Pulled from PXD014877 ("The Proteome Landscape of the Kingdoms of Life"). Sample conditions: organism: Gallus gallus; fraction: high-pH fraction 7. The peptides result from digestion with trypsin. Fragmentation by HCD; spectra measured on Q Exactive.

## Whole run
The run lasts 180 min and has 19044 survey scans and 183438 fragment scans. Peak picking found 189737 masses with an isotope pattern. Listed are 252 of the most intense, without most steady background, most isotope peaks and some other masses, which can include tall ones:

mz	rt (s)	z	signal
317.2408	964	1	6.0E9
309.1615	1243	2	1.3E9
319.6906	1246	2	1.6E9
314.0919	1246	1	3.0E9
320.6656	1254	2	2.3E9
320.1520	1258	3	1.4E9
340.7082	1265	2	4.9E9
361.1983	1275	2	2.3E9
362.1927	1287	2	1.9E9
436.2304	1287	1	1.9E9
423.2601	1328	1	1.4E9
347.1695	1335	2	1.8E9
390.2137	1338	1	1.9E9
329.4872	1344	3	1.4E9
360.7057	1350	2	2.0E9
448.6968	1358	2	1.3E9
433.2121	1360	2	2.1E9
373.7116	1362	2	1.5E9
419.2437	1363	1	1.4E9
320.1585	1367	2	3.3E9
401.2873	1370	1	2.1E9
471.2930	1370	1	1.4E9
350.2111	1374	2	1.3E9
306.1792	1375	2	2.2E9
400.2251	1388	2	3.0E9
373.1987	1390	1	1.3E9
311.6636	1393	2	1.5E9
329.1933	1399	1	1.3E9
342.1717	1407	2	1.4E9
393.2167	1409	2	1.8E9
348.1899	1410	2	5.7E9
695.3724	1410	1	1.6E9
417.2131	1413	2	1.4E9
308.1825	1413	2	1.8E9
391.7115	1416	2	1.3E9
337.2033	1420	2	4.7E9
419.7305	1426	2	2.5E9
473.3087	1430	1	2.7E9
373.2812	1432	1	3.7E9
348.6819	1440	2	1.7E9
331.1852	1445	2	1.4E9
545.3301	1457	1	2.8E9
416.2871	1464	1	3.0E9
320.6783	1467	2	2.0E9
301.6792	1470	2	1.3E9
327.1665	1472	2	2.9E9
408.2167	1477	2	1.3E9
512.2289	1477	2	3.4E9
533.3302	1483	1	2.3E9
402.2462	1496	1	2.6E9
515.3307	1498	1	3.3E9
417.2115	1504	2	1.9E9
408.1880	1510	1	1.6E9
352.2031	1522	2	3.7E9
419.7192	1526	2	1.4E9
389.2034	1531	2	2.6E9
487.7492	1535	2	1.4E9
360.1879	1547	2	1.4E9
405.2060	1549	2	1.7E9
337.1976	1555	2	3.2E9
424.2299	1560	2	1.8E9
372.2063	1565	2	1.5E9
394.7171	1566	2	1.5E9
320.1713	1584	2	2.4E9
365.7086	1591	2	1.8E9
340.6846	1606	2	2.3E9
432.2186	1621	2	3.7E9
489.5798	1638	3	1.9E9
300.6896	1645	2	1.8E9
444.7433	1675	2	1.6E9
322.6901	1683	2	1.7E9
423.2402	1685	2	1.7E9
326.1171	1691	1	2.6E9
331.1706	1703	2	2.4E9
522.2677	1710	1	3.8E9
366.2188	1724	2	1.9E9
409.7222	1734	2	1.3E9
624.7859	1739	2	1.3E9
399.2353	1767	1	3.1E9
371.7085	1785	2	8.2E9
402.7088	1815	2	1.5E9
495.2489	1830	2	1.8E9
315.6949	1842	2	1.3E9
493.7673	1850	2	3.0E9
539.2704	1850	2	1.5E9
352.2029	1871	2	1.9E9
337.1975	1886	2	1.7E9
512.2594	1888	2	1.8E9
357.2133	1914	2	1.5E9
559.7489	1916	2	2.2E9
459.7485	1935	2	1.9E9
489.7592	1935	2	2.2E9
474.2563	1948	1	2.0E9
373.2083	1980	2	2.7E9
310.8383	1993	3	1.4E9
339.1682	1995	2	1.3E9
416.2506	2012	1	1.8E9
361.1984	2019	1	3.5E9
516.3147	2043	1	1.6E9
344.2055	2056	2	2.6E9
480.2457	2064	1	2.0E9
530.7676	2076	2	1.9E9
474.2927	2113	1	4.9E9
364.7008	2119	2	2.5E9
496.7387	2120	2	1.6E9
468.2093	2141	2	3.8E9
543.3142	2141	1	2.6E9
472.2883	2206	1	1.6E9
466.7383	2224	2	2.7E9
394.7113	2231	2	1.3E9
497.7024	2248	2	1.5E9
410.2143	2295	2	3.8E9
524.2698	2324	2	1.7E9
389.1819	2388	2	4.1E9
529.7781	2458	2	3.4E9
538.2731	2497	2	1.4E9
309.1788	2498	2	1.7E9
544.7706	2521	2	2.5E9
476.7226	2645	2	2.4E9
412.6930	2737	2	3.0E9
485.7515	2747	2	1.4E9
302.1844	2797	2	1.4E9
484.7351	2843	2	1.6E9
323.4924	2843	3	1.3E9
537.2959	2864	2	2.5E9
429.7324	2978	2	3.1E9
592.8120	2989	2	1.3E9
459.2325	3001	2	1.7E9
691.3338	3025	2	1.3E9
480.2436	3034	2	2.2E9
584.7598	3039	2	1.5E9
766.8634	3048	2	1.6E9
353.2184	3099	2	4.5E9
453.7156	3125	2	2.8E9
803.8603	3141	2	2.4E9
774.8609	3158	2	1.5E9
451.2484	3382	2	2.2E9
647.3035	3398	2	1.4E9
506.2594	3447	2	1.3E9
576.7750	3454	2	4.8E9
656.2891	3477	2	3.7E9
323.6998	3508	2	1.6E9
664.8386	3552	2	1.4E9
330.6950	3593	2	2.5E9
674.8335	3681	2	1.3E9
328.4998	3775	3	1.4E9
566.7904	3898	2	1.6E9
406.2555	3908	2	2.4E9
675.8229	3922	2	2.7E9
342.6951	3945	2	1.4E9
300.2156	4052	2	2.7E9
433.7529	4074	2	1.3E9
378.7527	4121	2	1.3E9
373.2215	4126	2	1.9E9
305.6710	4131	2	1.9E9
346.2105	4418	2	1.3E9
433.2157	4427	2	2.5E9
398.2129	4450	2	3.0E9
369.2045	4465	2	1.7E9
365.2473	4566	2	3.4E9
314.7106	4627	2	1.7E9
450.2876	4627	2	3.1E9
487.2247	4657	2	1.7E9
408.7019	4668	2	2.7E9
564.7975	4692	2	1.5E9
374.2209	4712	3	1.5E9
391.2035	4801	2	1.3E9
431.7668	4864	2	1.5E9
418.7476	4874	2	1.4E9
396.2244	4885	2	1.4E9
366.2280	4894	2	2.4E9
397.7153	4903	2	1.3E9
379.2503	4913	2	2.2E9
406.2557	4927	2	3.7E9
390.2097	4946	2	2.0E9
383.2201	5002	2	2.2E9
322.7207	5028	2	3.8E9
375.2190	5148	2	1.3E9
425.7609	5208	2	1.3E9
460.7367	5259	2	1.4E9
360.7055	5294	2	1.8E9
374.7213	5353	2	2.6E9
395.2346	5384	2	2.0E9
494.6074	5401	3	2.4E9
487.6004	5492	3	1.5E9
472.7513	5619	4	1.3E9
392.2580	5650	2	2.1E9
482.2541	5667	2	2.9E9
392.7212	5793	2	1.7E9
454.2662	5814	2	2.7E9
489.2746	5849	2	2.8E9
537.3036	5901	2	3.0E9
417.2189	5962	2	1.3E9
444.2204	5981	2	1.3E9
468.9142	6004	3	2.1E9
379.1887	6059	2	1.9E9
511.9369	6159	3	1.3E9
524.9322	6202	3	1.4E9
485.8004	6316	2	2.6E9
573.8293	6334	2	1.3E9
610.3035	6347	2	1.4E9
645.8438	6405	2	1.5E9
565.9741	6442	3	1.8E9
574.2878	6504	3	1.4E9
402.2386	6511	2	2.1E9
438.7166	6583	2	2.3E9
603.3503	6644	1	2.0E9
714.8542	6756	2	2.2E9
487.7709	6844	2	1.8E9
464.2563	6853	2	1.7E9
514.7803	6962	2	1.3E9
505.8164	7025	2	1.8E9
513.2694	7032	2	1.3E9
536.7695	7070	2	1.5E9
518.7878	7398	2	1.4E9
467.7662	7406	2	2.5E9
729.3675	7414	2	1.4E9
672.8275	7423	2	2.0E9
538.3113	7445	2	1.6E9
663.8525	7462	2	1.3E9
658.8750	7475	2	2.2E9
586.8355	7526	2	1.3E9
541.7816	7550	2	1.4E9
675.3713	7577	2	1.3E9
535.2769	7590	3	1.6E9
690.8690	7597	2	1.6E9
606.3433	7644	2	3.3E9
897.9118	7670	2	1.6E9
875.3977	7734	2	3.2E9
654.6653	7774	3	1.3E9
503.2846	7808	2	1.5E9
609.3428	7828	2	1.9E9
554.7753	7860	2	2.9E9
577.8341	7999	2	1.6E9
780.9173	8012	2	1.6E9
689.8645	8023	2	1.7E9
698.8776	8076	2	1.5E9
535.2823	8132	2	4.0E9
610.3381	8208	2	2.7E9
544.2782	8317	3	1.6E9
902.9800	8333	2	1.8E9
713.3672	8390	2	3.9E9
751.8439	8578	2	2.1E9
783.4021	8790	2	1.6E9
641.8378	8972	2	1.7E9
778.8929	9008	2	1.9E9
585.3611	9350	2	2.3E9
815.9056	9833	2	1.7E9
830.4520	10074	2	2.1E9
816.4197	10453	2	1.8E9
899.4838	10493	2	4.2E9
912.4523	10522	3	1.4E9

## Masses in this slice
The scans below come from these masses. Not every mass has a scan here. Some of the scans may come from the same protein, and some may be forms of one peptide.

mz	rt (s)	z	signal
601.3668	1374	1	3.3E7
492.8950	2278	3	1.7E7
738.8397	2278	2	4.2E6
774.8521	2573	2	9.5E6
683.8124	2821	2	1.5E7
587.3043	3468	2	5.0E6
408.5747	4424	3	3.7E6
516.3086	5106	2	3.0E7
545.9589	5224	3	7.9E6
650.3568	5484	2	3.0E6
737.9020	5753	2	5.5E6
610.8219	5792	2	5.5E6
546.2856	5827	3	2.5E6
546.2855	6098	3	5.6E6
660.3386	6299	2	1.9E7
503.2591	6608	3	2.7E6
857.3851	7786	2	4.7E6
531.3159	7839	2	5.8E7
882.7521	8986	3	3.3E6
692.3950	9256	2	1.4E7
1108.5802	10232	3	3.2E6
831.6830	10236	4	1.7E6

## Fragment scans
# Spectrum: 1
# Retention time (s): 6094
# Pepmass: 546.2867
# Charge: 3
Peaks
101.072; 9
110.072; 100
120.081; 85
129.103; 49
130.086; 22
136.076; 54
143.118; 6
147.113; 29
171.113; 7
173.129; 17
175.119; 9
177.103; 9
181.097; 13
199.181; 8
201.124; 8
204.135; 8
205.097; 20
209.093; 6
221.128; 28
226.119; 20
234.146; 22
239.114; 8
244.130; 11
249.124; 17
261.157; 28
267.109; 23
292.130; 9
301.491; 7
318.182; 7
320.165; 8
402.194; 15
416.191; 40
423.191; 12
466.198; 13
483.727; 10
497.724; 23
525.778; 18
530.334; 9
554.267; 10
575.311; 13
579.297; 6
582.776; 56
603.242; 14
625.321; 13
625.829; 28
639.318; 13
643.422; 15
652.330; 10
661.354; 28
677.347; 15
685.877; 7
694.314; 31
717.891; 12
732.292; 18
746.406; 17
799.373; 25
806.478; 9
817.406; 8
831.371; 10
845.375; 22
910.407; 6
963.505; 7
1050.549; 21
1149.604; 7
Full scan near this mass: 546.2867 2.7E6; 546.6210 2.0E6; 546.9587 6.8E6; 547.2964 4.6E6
Likeliest peptide: HQ[+0.9840]AQIDHYLGLVNK
Match probability: 0.98
What each peak is: {"147.113": "y1", "261.157": "y2", "530.334": "y5", "806.478": "y7", "685.877": "y12 2+", "267.109": "b2", "694.314": "b6", "831.371": "b7", "416.191": "b7 2+", "497.724": "b8 2+", "554.267": "b9 2+", "582.776": "b10 2+", "639.318": "b11 2+", "129.103": "y1-H2O", "130.086": "y1-NH3", "244.130": "y2-NH3", "239.114": "a2", "143.118": "int. LG-CO", "171.113": "int. LG", "101.072": "immonium Q", "110.072": "immonium H", "136.076": "immonium Y"}

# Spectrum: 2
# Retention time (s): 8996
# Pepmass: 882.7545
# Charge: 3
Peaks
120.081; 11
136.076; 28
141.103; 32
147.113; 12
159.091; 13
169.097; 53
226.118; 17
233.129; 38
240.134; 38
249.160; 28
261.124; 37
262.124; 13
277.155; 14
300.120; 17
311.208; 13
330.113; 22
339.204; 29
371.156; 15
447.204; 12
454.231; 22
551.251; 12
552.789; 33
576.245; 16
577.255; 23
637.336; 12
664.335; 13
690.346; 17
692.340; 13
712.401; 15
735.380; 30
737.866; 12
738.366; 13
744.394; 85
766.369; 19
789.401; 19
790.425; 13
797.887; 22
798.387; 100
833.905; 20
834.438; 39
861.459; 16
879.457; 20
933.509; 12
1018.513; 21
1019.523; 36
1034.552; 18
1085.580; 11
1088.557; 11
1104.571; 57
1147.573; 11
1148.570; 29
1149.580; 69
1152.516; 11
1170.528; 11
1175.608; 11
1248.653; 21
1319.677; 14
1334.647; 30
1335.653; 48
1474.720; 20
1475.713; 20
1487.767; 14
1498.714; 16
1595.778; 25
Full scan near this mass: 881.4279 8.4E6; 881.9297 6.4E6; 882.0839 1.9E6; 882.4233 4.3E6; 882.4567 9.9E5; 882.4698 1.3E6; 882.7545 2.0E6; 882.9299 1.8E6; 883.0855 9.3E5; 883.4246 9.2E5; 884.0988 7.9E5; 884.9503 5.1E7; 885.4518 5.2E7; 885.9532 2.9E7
Likeliest peptide: WQAVYTILEAFGNSATSMNNNASR selected as M+1
Match probability: 0.35
Not ruled out: C[+57.0215]GEVRDPEDRLIPTEISSEAGTSK - 0.05; another sequence or form - 0.60
What each peak is for the leading candidate: {"447.204": "y8 2+", "1152.516": "y11", "1104.571": "b9", "1175.608": "b10", "1475.713": "b13-H2O", "120.081": "immonium F", "136.076": "immonium Y", "159.091": "immonium W"}

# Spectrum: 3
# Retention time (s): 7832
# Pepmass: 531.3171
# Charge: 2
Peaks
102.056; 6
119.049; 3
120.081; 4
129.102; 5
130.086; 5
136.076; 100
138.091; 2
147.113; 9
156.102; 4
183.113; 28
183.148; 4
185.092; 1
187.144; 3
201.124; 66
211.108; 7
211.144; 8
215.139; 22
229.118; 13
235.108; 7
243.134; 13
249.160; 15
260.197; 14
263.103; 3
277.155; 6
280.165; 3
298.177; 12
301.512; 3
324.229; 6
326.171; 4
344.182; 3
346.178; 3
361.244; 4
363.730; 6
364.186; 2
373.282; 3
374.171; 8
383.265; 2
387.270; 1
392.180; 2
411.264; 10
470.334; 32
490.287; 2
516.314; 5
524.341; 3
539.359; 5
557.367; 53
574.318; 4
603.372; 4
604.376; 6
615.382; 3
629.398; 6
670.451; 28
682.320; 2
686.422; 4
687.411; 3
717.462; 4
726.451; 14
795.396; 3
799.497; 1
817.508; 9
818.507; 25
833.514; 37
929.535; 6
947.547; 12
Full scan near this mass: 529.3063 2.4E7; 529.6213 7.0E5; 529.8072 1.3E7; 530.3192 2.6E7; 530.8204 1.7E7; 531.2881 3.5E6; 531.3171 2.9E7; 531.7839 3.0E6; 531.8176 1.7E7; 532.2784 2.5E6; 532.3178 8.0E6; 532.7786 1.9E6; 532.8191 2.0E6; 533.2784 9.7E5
Likeliest peptide: EVYLSPLLK
Match probability: 0.99
What each peak is: {"147.113": "y1", "260.197": "y2", "373.282": "y3", "470.334": "y4", "557.367": "y5", "670.451": "y6", "833.514": "y7", "229.118": "b2", "392.180": "b3", "129.102": "y1-H2O", "130.086": "y1-NH3", "539.359": "y5-H2O", "211.108": "b2-H2O", "374.171": "b3-H2O", "102.056": "a1", "201.124": "a2", "364.186": "a3", "183.148": "int. PL-CO", "185.092": "int. SP", "211.144": "int. PL", "249.160": "int. YL-CO", "277.155": "int. YL", "280.165": "int. LSP-H2O", "298.177": "int. LSP", "324.229": "int. PLL", "411.264": "int. LSPL", "136.076": "immonium Y"}

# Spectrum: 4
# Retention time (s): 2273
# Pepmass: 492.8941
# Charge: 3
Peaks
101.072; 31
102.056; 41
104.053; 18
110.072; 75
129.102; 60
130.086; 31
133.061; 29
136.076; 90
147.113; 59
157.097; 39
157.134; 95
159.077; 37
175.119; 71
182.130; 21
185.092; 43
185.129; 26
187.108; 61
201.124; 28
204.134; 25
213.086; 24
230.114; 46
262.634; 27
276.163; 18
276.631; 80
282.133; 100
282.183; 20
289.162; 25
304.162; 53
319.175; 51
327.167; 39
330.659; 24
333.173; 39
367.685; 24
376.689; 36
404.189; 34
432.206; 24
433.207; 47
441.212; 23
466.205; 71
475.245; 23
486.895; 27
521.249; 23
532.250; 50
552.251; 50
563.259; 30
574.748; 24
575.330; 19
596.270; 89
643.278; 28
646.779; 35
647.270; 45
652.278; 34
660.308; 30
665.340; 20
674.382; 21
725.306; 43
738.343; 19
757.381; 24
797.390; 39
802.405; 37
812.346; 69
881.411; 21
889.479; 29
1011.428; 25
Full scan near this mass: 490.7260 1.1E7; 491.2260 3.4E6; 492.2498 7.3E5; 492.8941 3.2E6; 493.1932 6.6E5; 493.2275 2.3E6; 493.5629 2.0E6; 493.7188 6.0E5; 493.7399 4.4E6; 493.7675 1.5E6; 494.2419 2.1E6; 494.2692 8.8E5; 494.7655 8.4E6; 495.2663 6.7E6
Likeliest peptide: HREELSEYEER
Match probability: 0.99
What each peak is: {"175.119": "y1", "304.162": "y2", "433.207": "y3", "596.270": "y4", "725.306": "y5", "812.346": "y6", "552.251": "b4", "276.631": "b4 2+", "665.340": "b5", "333.173": "b5 2+", "376.689": "b6 2+", "881.411": "b7", "441.212": "b7 2+", "367.685": "b6-H2O 2+", "432.206": "b7-H2O 2+", "643.278": "b10-NH3 2+", "486.895": "precursor-H2O 3+", "102.056": "immonium E", "110.072": "immonium H", "136.076": "immonium Y"}

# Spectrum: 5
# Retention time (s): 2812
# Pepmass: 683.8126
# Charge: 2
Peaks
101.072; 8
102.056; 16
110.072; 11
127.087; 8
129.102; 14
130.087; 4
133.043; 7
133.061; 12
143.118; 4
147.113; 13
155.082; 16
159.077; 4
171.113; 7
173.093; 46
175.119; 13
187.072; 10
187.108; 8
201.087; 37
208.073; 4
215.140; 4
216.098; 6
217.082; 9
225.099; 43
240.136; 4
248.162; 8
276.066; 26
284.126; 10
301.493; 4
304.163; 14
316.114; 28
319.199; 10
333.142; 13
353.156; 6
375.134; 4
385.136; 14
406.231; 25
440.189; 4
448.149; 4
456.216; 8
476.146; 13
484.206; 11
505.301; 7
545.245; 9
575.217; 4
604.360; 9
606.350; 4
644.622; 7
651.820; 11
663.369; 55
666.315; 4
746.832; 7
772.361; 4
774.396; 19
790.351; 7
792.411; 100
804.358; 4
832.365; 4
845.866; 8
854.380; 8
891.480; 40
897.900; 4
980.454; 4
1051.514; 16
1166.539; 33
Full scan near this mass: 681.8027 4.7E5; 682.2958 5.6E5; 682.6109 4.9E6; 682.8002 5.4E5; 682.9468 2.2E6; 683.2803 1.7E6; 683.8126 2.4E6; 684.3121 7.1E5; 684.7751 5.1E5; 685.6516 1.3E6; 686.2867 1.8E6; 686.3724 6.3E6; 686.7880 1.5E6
Likeliest peptide: AEDC[+57.0215]VEGTVSATK
Match probability: 0.99
What each peak is: {"147.113": "y1", "248.162": "y2", "319.199": "y3", "406.231": "y4", "505.301": "y5", "606.350": "y6", "663.369": "y7", "792.411": "y8", "891.480": "y9", "1051.514": "y10", "1166.539": "y11", "201.087": "b2", "316.114": "b3", "476.146": "b4", "575.217": "b5", "129.102": "y1-H2O", "130.087": "y1-NH3", "774.396": "y8-H2O", "173.093": "a2", "448.149": "a4", "159.077": "int. GT", "187.072": "int. EG", "187.108": "int. VS", "276.066": "int. DC[+57.0215]", "375.134": "int. DC[+57.0215]V", "102.056": "immonium E", "133.043": "immonium C(cam)"}

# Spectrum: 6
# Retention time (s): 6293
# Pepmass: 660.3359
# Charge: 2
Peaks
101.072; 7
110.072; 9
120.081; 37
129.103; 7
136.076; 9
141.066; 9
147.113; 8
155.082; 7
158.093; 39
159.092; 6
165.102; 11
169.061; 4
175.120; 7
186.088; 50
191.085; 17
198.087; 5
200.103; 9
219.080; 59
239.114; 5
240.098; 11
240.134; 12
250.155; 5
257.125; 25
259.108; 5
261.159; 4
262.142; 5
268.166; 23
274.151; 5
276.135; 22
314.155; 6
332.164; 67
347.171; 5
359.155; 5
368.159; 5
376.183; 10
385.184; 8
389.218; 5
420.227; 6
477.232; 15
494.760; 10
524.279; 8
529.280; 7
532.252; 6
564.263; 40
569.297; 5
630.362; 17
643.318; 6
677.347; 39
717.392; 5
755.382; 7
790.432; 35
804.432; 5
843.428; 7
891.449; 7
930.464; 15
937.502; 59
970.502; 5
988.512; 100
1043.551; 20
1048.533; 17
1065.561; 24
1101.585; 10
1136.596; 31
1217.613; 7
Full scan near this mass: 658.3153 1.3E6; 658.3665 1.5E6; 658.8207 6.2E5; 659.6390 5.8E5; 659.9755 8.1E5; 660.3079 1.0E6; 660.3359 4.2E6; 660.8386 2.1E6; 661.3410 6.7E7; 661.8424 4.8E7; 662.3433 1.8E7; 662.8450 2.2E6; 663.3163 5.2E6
Likeliest peptide: M[+15.9949]ALPSSSPLWSK
Match probability: 0.99
What each peak is: {"147.113": "y1", "420.227": "y3", "630.362": "y5", "717.392": "y6", "804.432": "y7", "891.449": "y8", "988.512": "y9", "494.760": "y9 2+", "1101.585": "y10", "219.080": "b2", "332.164": "b3", "129.103": "y1-H2O", "970.502": "y9-H2O", "155.082": "b2-CH4SO", "268.166": "b3-CH4SO", "314.155": "b3-H2O", "191.085": "a2", "359.155": "int. PSSS", "569.297": "int. PSSSPL", "159.092": "immonium W"}

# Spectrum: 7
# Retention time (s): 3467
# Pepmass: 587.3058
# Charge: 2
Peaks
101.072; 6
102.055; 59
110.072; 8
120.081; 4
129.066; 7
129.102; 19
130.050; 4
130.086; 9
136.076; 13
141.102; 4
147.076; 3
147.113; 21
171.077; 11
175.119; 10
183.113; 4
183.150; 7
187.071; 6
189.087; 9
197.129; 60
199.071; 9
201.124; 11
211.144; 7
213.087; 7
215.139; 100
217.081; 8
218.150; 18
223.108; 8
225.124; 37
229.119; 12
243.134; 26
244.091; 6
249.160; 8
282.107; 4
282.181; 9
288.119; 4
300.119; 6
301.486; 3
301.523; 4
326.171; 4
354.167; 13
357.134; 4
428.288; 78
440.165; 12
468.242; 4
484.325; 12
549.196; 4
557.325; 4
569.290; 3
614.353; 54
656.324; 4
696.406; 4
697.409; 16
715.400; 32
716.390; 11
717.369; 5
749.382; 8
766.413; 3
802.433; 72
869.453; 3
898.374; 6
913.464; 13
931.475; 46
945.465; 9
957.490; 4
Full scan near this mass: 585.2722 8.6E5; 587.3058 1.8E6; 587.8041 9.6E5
Likeliest peptide: ELESTGEPLAK
Match probability: 0.99
What each peak is: {"147.113": "y1", "218.150": "y2", "428.288": "y4", "557.325": "y5", "614.353": "y6", "715.400": "y7", "802.433": "y8", "931.475": "y9", "243.134": "b2", "129.102": "y1-H2O", "130.086": "y1-NH3", "201.124": "y2-NH3", "913.464": "y9-H2O", "225.124": "b2-H2O", "354.167": "b3-H2O", "102.055": "a1", "215.139": "a2", "171.077": "int. ST-H2O", "183.150": "int. PL-CO", "187.071": "int. GE", "189.087": "int. ST", "199.071": "int. ES-H2O", "211.144": "int. PL", "217.081": "int. ES", "282.181": "int. PLA", "288.119": "int. TGE"}

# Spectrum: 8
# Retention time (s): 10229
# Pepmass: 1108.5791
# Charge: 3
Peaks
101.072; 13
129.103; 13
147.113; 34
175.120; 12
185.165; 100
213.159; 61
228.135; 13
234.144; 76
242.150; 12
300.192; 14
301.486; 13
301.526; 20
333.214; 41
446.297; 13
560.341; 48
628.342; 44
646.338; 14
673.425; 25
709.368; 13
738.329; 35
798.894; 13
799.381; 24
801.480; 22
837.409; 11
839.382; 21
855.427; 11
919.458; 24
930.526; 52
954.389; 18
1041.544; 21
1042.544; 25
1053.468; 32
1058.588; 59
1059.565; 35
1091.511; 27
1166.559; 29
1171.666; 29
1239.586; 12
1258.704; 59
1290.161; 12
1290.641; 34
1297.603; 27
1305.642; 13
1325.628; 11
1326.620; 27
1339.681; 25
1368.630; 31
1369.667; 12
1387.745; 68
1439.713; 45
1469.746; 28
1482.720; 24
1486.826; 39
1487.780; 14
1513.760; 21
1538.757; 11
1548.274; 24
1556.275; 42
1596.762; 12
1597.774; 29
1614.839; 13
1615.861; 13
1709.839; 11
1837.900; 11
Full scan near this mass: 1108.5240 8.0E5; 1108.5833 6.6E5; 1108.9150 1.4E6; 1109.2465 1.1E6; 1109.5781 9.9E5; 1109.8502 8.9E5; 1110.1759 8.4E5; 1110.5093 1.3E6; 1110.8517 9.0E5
Likeliest peptide: LVSSSTAVENASHQANLQVESLQEQLNLVSK
Match probability: 0.99
What each peak is: {"147.113": "y1", "234.144": "y2", "333.214": "y3", "446.297": "y4", "560.341": "y5", "673.425": "y6", "801.480": "y7", "930.526": "y8", "1058.588": "y9", "1171.666": "y10", "1258.704": "y11", "1387.745": "y12", "1486.826": "y13", "1290.161": "y23 2+", "1339.681": "y24 2+", "1556.275": "y29 2+", "213.159": "b2", "300.192": "b3", "646.338": "b7", "1482.720": "b15", "1596.762": "b16", "798.894": "b16 2+", "1709.839": "b17", "855.427": "b17 2+", "1837.900": "b18", "919.458": "b18 2+", "1439.713": "b27 2+", "129.103": "y1-H2O", "1041.544": "y9-NH3", "185.165": "a2", "228.135": "int. NL", "242.150": "int. LQ", "101.072": "immonium Q", "1042.544": "y9-NH3 13C"}

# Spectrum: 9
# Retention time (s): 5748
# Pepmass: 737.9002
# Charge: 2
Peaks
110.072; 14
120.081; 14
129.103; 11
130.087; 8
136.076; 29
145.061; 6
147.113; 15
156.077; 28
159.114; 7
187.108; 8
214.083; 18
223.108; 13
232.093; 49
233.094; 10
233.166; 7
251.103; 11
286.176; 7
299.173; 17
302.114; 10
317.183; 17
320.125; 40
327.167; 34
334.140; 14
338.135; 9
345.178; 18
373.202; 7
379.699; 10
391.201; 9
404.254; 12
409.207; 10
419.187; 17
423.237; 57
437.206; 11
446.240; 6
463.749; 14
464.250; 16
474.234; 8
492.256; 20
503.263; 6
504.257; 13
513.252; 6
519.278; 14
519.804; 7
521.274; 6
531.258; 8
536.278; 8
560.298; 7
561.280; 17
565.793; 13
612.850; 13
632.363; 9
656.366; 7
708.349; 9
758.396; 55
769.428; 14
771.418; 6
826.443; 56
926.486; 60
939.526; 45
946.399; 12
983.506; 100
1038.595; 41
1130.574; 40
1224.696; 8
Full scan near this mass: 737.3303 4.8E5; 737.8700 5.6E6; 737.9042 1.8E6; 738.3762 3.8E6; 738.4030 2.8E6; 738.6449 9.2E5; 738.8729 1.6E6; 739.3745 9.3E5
Likeliest peptide: YSSVVLGHIN[+0.9840]GTVK
Match probability: 0.98
What each peak is: {"147.113": "y1", "404.254": "y4", "519.278": "y5", "632.363": "y6", "769.428": "y7", "826.443": "y8", "939.526": "y9", "1038.595": "y10", "519.804": "y10 2+", "1224.696": "y12", "612.850": "y12 2+", "656.366": "y13 2+", "251.103": "b2", "338.135": "b3", "437.206": "b4", "536.278": "b5", "129.103": "y1-H2O", "130.087": "y1-NH3", "233.094": "b2-H2O", "320.125": "b3-H2O", "223.108": "a2", "409.207": "a4", "286.176": "int. SVV", "110.072": "immonium H", "136.076": "immonium Y"}

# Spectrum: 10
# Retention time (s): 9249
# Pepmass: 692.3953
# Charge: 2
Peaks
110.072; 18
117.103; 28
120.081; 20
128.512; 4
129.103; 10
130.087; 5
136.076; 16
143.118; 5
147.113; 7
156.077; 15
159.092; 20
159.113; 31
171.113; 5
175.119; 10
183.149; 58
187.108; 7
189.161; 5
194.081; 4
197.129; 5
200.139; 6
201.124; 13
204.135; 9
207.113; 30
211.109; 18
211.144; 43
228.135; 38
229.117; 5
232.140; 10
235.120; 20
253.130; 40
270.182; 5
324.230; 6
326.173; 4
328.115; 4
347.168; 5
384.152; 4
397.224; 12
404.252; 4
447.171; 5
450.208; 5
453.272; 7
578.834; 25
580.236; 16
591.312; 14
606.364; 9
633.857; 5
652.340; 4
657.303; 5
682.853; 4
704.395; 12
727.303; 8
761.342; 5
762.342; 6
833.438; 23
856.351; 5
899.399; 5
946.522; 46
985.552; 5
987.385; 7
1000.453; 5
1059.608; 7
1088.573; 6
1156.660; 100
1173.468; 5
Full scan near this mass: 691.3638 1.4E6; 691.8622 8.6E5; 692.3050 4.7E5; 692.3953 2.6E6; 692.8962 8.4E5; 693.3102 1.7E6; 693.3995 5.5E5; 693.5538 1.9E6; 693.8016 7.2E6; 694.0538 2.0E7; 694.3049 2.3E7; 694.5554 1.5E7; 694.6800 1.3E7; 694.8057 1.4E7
Likeliest peptide: VQPILELSELSR
Match probability: 0.99
What each peak is: {"175.119": "y1", "591.312": "y5", "704.395": "y6", "833.438": "y7", "946.522": "y8", "1059.608": "y9", "1156.660": "y10", "578.834": "y10 2+", "228.135": "b2", "633.857": "y11-H2O 2+", "211.109": "b2-NH3", "200.139": "a2", "324.230": "int. PIL", "453.272": "int. PILE"}

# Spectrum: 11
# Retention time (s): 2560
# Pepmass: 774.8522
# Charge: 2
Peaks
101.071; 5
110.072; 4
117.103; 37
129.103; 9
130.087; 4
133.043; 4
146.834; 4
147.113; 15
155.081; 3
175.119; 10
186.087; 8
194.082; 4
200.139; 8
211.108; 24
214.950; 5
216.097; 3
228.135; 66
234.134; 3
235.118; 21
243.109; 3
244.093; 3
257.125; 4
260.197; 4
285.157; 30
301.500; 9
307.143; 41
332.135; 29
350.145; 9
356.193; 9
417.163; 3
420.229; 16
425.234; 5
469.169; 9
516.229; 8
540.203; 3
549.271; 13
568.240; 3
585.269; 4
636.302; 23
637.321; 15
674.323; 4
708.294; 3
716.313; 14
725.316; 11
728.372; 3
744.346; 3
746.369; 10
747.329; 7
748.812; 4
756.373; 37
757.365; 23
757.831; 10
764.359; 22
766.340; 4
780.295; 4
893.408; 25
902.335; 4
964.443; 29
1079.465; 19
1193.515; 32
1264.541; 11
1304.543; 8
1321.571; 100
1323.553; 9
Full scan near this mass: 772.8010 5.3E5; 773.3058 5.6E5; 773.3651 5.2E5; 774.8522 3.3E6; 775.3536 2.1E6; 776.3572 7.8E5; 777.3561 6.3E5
Likeliest peptide: VQGANDAEQSEIC[+57.0215]K
Match probability: 0.99
What each peak is: {"147.113": "y1", "307.143": "y2", "420.229": "y3", "549.271": "y4", "636.302": "y5", "764.359": "y6", "893.408": "y7", "964.443": "y8", "1079.465": "y9", "1193.515": "y10", "1264.541": "y11", "1321.571": "y12", "725.316": "y13 2+", "228.135": "b2", "285.157": "b3", "356.193": "b4", "585.269": "b6", "129.103": "y1-H2O", "130.087": "y1-NH3", "747.329": "y6-NH3", "1304.543": "y12-NH3", "716.313": "y13-H2O 2+", "211.108": "b2-NH3", "568.240": "b6-NH3", "200.139": "a2", "766.340": "precursor-NH3 2+", "186.087": "int. QG", "216.097": "int. QS", "243.109": "int. GAN", "257.125": "int. QGA", "101.071": "immonium Q", "133.043": "immonium C(cam)"}

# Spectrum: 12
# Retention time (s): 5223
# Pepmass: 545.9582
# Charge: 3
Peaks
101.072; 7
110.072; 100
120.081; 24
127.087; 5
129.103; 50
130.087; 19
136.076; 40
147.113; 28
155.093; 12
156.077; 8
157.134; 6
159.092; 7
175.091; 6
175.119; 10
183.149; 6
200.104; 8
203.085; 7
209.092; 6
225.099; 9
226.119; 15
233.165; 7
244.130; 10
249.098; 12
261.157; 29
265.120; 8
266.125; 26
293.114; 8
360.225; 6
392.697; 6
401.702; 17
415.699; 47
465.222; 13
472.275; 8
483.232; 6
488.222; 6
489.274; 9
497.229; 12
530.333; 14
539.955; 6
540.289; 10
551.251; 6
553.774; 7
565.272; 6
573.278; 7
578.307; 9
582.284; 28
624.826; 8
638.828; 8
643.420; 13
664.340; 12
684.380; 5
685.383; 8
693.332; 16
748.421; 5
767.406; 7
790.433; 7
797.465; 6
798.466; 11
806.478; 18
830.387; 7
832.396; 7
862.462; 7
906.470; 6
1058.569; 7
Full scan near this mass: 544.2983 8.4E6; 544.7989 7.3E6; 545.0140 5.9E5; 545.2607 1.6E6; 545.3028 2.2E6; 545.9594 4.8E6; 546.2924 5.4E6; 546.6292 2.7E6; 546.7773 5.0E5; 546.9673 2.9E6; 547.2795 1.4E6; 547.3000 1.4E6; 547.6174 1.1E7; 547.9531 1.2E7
Against scan 1, the neutral mass is about 0.99 Da lighter. Shared peaks include that scan's y1, y2, y5 and y7. Shifted by that mass, divided by the ion's charge: that scan's b2 to 266.125, b6 to 693.332, b7 to 830.387, b7 2+ to 415.699, b8 2+ to 497.229.
Likeliest peptide: HQAQIDHYLGLVNK
Match probability: 0.99
What each peak is: {"147.113": "y1", "261.157": "y2", "360.225": "y3", "530.333": "y5", "643.420": "y6", "806.478": "y7", "472.275": "y8 2+", "1058.569": "y9", "266.125": "b2", "465.222": "b4", "578.307": "b5", "693.332": "b6", "830.387": "b7", "415.699": "b7 2+", "497.229": "b8 2+", "553.774": "b9 2+", "582.284": "b10 2+", "638.828": "b11 2+", "129.103": "y1-H2O", "130.087": "y1-NH3", "244.130": "y2-NH3", "249.098": "b2-NH3", "488.222": "b8-H2O 2+", "573.278": "b10-H2O 2+", "539.955": "precursor-H2O 3+", "540.289": "precursor-NH3 3+", "200.104": "int. QA", "101.072": "immonium Q", "110.072": "immonium H", "136.076": "immonium Y"}

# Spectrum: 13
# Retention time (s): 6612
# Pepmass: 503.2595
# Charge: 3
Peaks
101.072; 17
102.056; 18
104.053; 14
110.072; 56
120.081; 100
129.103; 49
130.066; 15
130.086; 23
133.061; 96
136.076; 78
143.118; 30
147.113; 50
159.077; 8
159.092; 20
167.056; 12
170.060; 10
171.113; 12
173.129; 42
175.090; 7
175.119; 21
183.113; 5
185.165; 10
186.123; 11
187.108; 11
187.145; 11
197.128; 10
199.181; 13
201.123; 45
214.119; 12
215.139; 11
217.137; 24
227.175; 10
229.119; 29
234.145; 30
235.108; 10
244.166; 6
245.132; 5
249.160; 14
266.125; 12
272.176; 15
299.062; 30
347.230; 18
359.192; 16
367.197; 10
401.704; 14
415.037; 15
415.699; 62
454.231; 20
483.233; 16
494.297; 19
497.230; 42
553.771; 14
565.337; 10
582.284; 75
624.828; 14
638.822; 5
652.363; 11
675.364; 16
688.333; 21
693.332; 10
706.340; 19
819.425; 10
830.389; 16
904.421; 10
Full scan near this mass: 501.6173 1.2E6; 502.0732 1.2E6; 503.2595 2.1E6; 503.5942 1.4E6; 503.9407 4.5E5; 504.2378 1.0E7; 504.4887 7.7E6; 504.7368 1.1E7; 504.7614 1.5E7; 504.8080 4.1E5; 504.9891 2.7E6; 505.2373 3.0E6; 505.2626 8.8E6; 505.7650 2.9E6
Relative to scan 12, the neutral mass is about 128.10 Da lighter. Recurring here: scan 12's b2, b6, b7, b7 2+, b8 2+, b9 2+, b10 2+ and b11 2+. Shifted by that mass: scan 12's y2 to 133.061 (y1 here).
Likeliest peptide: HQAQIDHYLGLVN
Match probability: 0.99
What each peak is: {"133.061": "y1", "266.125": "b2", "693.332": "b6", "830.389": "b7", "415.699": "b7 2+", "497.230": "b8 2+", "553.771": "b9 2+", "582.284": "b10 2+", "638.822": "b11 2+", "214.119": "y2-H2O", "101.072": "immonium Q", "110.072": "immonium H", "136.076": "immonium Y"}

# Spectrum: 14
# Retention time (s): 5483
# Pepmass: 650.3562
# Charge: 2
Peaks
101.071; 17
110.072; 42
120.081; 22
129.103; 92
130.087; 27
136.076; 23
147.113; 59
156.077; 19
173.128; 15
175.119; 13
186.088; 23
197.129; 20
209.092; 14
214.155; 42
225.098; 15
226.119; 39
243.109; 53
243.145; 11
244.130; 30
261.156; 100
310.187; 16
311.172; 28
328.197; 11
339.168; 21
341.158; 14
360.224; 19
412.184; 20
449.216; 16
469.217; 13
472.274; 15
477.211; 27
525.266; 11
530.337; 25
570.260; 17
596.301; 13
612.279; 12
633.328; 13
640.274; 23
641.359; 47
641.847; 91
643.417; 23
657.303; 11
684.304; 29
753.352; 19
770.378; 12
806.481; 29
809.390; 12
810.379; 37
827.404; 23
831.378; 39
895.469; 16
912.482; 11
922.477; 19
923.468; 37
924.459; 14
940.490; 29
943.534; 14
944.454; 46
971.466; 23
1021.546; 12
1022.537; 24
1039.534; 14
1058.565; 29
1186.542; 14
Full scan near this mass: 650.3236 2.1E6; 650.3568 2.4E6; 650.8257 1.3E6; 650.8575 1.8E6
Relative to scan 12, the neutral mass is about 336.15 Da lighter. The peaks in common include that scan's y1, y2, y3, y5, y6, y7, y8 2+ and y9.
Likeliest peptide: QIDHYLGLVNK
Match probability: 0.99
What each peak is: {"147.113": "y1", "261.156": "y2", "360.224": "y3", "530.337": "y5", "643.417": "y6", "806.481": "y7", "943.534": "y8", "472.274": "y8 2+", "1058.565": "y9", "657.303": "b5", "770.378": "b6", "827.404": "b7", "940.490": "b8", "129.103": "y1-H2O", "130.087": "y1-NH3", "243.145": "y2-H2O", "244.130": "y2-NH3", "339.168": "b3-H2O", "477.211": "b4-NH3", "640.274": "b5-NH3", "753.352": "b6-NH3", "809.390": "b7-H2O", "810.379": "b7-NH3", "922.477": "b8-H2O", "923.468": "b8-NH3", "1021.546": "b9-H2O", "1022.537": "b9-NH3", "101.071": "a1", "214.155": "a2", "641.359": "precursor-H2O 2+", "641.847": "precursor-NH3 2+", "110.072": "immonium H", "136.076": "immonium Y"}

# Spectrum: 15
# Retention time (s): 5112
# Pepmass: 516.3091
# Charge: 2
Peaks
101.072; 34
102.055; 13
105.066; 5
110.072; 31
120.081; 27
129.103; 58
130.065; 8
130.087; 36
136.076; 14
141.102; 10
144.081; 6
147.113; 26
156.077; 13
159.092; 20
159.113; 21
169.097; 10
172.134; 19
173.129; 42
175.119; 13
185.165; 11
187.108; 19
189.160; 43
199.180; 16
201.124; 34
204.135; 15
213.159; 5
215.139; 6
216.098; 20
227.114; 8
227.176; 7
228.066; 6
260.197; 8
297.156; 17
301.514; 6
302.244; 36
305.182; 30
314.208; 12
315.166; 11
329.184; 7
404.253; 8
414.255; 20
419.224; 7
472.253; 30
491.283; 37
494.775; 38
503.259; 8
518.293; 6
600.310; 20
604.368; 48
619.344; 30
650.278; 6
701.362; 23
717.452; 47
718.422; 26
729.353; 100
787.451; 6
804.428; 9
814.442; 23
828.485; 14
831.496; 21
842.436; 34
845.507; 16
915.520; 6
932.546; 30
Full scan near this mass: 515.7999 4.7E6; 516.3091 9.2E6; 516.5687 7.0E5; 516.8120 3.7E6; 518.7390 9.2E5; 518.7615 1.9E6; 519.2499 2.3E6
Likeliest peptide: VSQLLSVTGK
Match probability: 0.99
What each peak is: {"147.113": "y1", "204.135": "y2", "305.182": "y3", "404.253": "y4", "491.283": "y5", "604.368": "y6", "717.452": "y7", "845.507": "y8", "932.546": "y9", "187.108": "b2", "315.166": "b3", "828.485": "b8", "129.103": "y1-H2O", "130.087": "y1-NH3", "414.255": "y8-H2O 2+", "915.520": "y9-NH3", "169.097": "b2-H2O", "297.156": "b3-H2O", "159.113": "a2", "314.208": "int. LLS", "329.184": "int. SQL", "101.072": "immonium Q"}

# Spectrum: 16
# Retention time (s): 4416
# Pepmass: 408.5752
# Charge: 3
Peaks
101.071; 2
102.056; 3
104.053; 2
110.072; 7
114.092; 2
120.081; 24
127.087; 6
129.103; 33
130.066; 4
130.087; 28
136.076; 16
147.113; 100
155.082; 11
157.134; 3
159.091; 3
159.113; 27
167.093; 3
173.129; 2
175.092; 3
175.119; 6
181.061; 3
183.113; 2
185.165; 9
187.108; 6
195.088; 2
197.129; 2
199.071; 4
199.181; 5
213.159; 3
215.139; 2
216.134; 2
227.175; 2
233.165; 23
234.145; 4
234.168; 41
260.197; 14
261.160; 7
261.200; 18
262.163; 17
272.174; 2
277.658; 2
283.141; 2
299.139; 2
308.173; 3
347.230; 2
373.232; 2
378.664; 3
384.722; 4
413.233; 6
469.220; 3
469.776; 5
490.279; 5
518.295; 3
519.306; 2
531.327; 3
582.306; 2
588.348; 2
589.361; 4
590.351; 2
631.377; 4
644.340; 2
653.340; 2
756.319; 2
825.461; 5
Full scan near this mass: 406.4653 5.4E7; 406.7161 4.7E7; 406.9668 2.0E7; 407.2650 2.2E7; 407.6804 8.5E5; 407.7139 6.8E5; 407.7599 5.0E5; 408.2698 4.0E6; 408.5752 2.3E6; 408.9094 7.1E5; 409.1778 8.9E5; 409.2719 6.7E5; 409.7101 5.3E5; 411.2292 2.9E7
Likeliest peptide: SVVLGHINGTVK
Match probability: 0.99
What each peak is: {"147.113": "y1", "347.230": "y3", "518.295": "y5", "631.377": "y6", "384.722": "y7 2+", "825.461": "y8", "413.233": "y8 2+", "469.776": "y9 2+", "519.306": "y10 2+", "187.108": "b2", "129.103": "y1-H2O", "130.087": "y1-NH3", "159.113": "a2", "308.173": "int. LGH", "110.072": "immonium H"}

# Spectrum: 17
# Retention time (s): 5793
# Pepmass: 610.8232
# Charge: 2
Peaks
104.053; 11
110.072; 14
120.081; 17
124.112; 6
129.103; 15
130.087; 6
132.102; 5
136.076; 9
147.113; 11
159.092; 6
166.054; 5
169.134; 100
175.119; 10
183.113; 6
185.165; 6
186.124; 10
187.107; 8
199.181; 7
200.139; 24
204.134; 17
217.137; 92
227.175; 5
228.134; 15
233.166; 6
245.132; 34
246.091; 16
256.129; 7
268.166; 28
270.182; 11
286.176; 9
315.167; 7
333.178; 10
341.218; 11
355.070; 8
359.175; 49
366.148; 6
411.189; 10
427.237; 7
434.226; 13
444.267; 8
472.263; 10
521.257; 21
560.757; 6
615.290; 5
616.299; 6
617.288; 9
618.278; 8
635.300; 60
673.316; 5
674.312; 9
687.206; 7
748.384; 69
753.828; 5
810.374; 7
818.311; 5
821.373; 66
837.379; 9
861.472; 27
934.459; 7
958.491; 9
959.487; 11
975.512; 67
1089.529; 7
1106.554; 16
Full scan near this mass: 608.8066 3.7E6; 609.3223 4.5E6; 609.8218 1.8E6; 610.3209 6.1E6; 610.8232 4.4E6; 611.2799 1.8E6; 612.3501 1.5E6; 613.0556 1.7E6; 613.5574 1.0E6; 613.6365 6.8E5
Likeliest peptide: LMNLINSTEGK selected as M+1
Match probability: 0.99
What each peak is: {"147.113": "y1", "204.134": "y2", "333.178": "y3", "434.226": "y4", "521.257": "y5", "635.300": "y6", "748.384": "y7", "861.472": "y8", "975.512": "y9", "1106.554": "y10", "245.132": "b2", "359.175": "b3", "472.263": "b4", "129.103": "y1-H2O", "130.087": "y1-NH3", "186.124": "y2-H2O", "187.107": "y2-NH3", "315.167": "y3-H2O", "617.288": "y6-H2O", "618.278": "y6-NH3", "958.491": "y9-NH3", "1089.529": "y10-NH3", "217.137": "a2", "444.267": "a4", "199.181": "int. LI-CO", "200.139": "int. NL-CO", "227.175": "int. LI", "228.134": "int. NL", "246.091": "int. MN", "341.218": "int. NLI", "104.053": "immonium M", "959.487": "y9-NH3 13C"}

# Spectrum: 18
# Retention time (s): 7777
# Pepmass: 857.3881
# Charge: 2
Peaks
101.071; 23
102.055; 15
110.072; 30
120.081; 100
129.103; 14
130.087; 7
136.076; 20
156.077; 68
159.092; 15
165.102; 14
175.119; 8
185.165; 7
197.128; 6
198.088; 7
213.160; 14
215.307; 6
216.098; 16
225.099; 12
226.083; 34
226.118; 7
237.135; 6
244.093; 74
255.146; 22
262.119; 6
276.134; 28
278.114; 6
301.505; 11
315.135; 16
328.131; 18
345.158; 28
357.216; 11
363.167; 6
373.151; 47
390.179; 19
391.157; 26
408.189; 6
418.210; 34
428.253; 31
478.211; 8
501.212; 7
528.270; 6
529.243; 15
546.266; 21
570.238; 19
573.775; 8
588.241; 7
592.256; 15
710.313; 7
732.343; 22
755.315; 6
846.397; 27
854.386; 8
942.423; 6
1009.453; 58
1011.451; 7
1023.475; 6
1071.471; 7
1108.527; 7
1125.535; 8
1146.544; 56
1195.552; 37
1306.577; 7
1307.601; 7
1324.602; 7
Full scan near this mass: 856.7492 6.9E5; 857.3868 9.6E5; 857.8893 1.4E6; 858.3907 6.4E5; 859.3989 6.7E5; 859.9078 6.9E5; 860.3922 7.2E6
Likeliest peptide: ENFQSVYNWQYVH
Match probability: 0.99
What each peak is: {"156.077": "y1", "255.146": "y2", "418.210": "y3", "546.266": "y4", "732.343": "y5", "846.397": "y6", "1009.453": "y7", "1108.527": "y8", "1195.552": "y9", "244.093": "b2", "391.157": "b3", "237.135": "y2-H2O", "529.243": "y4-NH3", "1306.577": "y10-NH3", "226.083": "b2-H2O", "373.151": "b3-H2O", "501.212": "b4-H2O", "588.241": "b5-H2O", "102.055": "a1", "216.098": "a2", "363.167": "a3", "262.119": "int. NF", "276.134": "int. FQ", "278.114": "int. YN", "390.179": "int. NFQ", "478.211": "int. WQY", "592.256": "int. YNWQ", "101.071": "immonium Q", "110.072": "immonium H", "120.081": "immonium F", "136.076": "immonium Y", "159.092": "immonium W"}

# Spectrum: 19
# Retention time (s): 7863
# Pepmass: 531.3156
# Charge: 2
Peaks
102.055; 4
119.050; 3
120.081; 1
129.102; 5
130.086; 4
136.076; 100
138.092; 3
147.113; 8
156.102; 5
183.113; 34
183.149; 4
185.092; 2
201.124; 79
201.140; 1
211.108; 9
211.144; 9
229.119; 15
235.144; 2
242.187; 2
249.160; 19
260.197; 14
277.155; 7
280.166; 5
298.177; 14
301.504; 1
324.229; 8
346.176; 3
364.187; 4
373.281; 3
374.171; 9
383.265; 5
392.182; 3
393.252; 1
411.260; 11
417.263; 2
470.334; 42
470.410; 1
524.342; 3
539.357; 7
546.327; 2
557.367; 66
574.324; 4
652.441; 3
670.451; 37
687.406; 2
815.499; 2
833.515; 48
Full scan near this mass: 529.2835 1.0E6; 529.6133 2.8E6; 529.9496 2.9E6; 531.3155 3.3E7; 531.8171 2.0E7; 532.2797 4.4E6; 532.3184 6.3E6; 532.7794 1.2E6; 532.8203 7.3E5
The same precursor as scan 3. The peaks in common include that scan's b3, y1, y2, y3, y4, y5, y6 and y7.
Likeliest peptide: EVYLSPLLK
Match probability: 0.99
What each peak is: {"147.113": "y1", "260.197": "y2", "373.281": "y3", "470.334": "y4", "557.367": "y5", "670.451": "y6", "833.515": "y7", "417.263": "y7 2+", "229.119": "b2", "392.182": "b3", "129.102": "y1-H2O", "130.086": "y1-NH3", "242.187": "y2-H2O", "539.357": "y5-H2O", "652.441": "y6-H2O", "815.499": "y7-H2O", "211.108": "b2-H2O", "374.171": "b3-H2O", "102.055": "a1", "201.124": "a2", "364.187": "a3", "183.149": "int. PL-CO", "185.092": "int. SP", "211.144": "int. PL", "249.160": "int. YL-CO", "277.155": "int. YL", "280.166": "int. LSP-H2O", "298.177": "int. LSP", "324.229": "int. PLL", "411.260": "int. LSPL", "136.076": "immonium Y"}

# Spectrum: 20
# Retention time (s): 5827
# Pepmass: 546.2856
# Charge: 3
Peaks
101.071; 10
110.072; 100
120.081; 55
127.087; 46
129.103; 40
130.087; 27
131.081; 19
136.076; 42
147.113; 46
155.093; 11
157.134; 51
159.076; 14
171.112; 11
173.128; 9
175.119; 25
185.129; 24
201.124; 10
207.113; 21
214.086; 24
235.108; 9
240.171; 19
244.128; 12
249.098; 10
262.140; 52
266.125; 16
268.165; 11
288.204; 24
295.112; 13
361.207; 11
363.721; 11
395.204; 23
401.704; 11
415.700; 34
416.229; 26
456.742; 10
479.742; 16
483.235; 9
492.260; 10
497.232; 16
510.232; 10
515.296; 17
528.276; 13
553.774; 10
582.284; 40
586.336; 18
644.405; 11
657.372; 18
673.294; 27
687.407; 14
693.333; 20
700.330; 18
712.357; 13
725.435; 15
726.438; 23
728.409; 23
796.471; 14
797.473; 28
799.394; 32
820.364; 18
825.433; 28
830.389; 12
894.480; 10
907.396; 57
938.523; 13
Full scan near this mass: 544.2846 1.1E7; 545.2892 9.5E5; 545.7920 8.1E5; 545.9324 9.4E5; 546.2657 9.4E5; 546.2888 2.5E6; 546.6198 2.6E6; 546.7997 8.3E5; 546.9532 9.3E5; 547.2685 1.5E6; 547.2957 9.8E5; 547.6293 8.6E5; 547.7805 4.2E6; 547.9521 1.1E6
Against scan 12, this peptide measures about 0.98 Da heavier. Recurring here: scan 12's b2, b6, b7, b7 2+, b8 2+, b9 2+, b10 2+ and y1. Moved by the same mass: that scan's y2 to 262.140, y3 to 361.207, y6 to 644.405.
Likeliest peptide: HQAQIDHYLGLVN[+0.9840]K
Match probability: 0.99
What each peak is: {"147.113": "y1", "262.140": "y2", "361.207": "y3", "644.405": "y6", "266.125": "b2", "693.333": "b6", "830.389": "b7", "415.700": "b7 2+", "497.232": "b8 2+", "553.774": "b9 2+", "582.284": "b10 2+", "129.103": "y1-H2O", "130.087": "y1-NH3", "244.128": "y2-H2O", "249.098": "b2-NH3", "101.071": "immonium Q", "110.072": "immonium H", "136.076": "immonium Y"}

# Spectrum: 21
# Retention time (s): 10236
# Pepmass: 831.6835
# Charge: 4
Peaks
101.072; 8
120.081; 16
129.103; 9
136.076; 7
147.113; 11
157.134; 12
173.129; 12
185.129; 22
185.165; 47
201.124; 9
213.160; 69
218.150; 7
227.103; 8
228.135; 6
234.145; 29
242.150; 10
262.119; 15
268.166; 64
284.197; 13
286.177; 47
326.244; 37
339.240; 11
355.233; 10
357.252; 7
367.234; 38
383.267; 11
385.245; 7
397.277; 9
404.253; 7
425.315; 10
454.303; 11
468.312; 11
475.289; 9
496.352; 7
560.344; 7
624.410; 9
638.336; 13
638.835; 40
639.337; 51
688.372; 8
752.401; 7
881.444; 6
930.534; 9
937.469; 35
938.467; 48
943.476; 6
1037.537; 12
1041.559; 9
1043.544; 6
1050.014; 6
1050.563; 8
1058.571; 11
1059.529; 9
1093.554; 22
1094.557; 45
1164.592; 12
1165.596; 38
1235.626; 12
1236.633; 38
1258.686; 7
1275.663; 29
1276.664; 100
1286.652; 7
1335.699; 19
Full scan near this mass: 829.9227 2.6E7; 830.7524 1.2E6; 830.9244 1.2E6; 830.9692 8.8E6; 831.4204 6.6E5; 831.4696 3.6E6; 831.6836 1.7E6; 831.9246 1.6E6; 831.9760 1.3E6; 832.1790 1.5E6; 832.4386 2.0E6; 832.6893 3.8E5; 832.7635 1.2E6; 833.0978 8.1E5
The same neutral mass as scan 8, in a different charge state and at about the same time. Recurring here: scan 8's b2, y1, y2, y5, y8, y9 and y11.
Likeliest peptide: LVSSSTAVENASHQANLQVESLQEQLNLVSK
Match probability: 0.90
What each peak is: {"147.113": "y1", "234.145": "y2", "560.344": "y5", "930.534": "y8", "1058.571": "y9", "1258.686": "y11", "213.160": "b2", "1059.529": "b11", "129.103": "y1-H2O", "1041.559": "y9-NH3", "185.165": "a2", "101.072": "immonium Q"}

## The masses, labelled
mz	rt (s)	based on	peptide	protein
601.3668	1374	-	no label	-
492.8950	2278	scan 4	HREELSEYEER	TRIP11
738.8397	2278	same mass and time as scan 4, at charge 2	HREELSEYEER	TRIP11
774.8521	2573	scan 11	VQGANDAEQSEIC[+57.0215]K	TRIP11
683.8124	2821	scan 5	AEDC[+57.0215]VEGTVSATK	RFXAP
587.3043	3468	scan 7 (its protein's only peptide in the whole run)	ELESTGEPLAK	FIRRM (rests on one peptide)
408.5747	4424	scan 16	SVVLGHINGTVK	RTN4
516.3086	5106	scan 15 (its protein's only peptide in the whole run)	VSQLLSVTGK	CBFB (rests on one peptide)
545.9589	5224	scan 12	HQAQIDHYLGLVNK	RTN4
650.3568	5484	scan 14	QIDHYLGLVNK	RTN4
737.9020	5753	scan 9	YSSVVLGHIN[+0.9840]GTVK	RTN4
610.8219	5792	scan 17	LMNLINSTEGK selected as M+1	TRIP11
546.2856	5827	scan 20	HQAQIDHYLGLVN[+0.9840]K	RTN4
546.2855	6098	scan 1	HQ[+0.9840]AQIDHYLGLVNK	RTN4
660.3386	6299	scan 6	M[+15.9949]ALPSSSPLWSK	NOC2L
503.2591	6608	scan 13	HQAQIDHYLGLVN	RTN4
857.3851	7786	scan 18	ENFQSVYNWQYVH	NOC2L
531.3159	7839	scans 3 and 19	EVYLSPLLK	NOC2L
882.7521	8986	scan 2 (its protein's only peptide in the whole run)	WQAVYTILEAFGNSATSMNNNASR selected as M+1 (only a guess)	myo18ab, if the peptide is right (rests on one peptide)
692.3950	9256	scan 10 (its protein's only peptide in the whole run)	VQPILELSELSR	myo18ab (rests on one peptide)
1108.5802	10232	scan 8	LVSSSTAVENASHQANLQVESLQEQLNLVSK	TRIP11
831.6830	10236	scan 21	LVSSSTAVENASHQANLQVESLQEQLNLVSK	TRIP11

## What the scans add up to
- Scans 1, 9, 12, 13, 14, 16 and 20: 5 peptides of Reticulon (RTN4, A0A8V0Z4A4). These scans cover residues 1058-1071 and 1125-1138 of its 1159 residues.
- Scans 3, 6, 18 and 19: 3 peptides of NOC2 like nucleolar associated transcriptional repressor (NOC2L, A0A8V0YTE9). These scans cover residues 263-274, 355-363 and 427-439 of its 807 residues.
- Scans 4, 8, 11, 17 and 21: 4 peptides of Thyroid hormone receptor interactor 11 (TRIP11, A0A8V0YKE2). These scans cover residues 205-218, 259-269, 1622-1652 and 1770-1780 of its 1980 residues.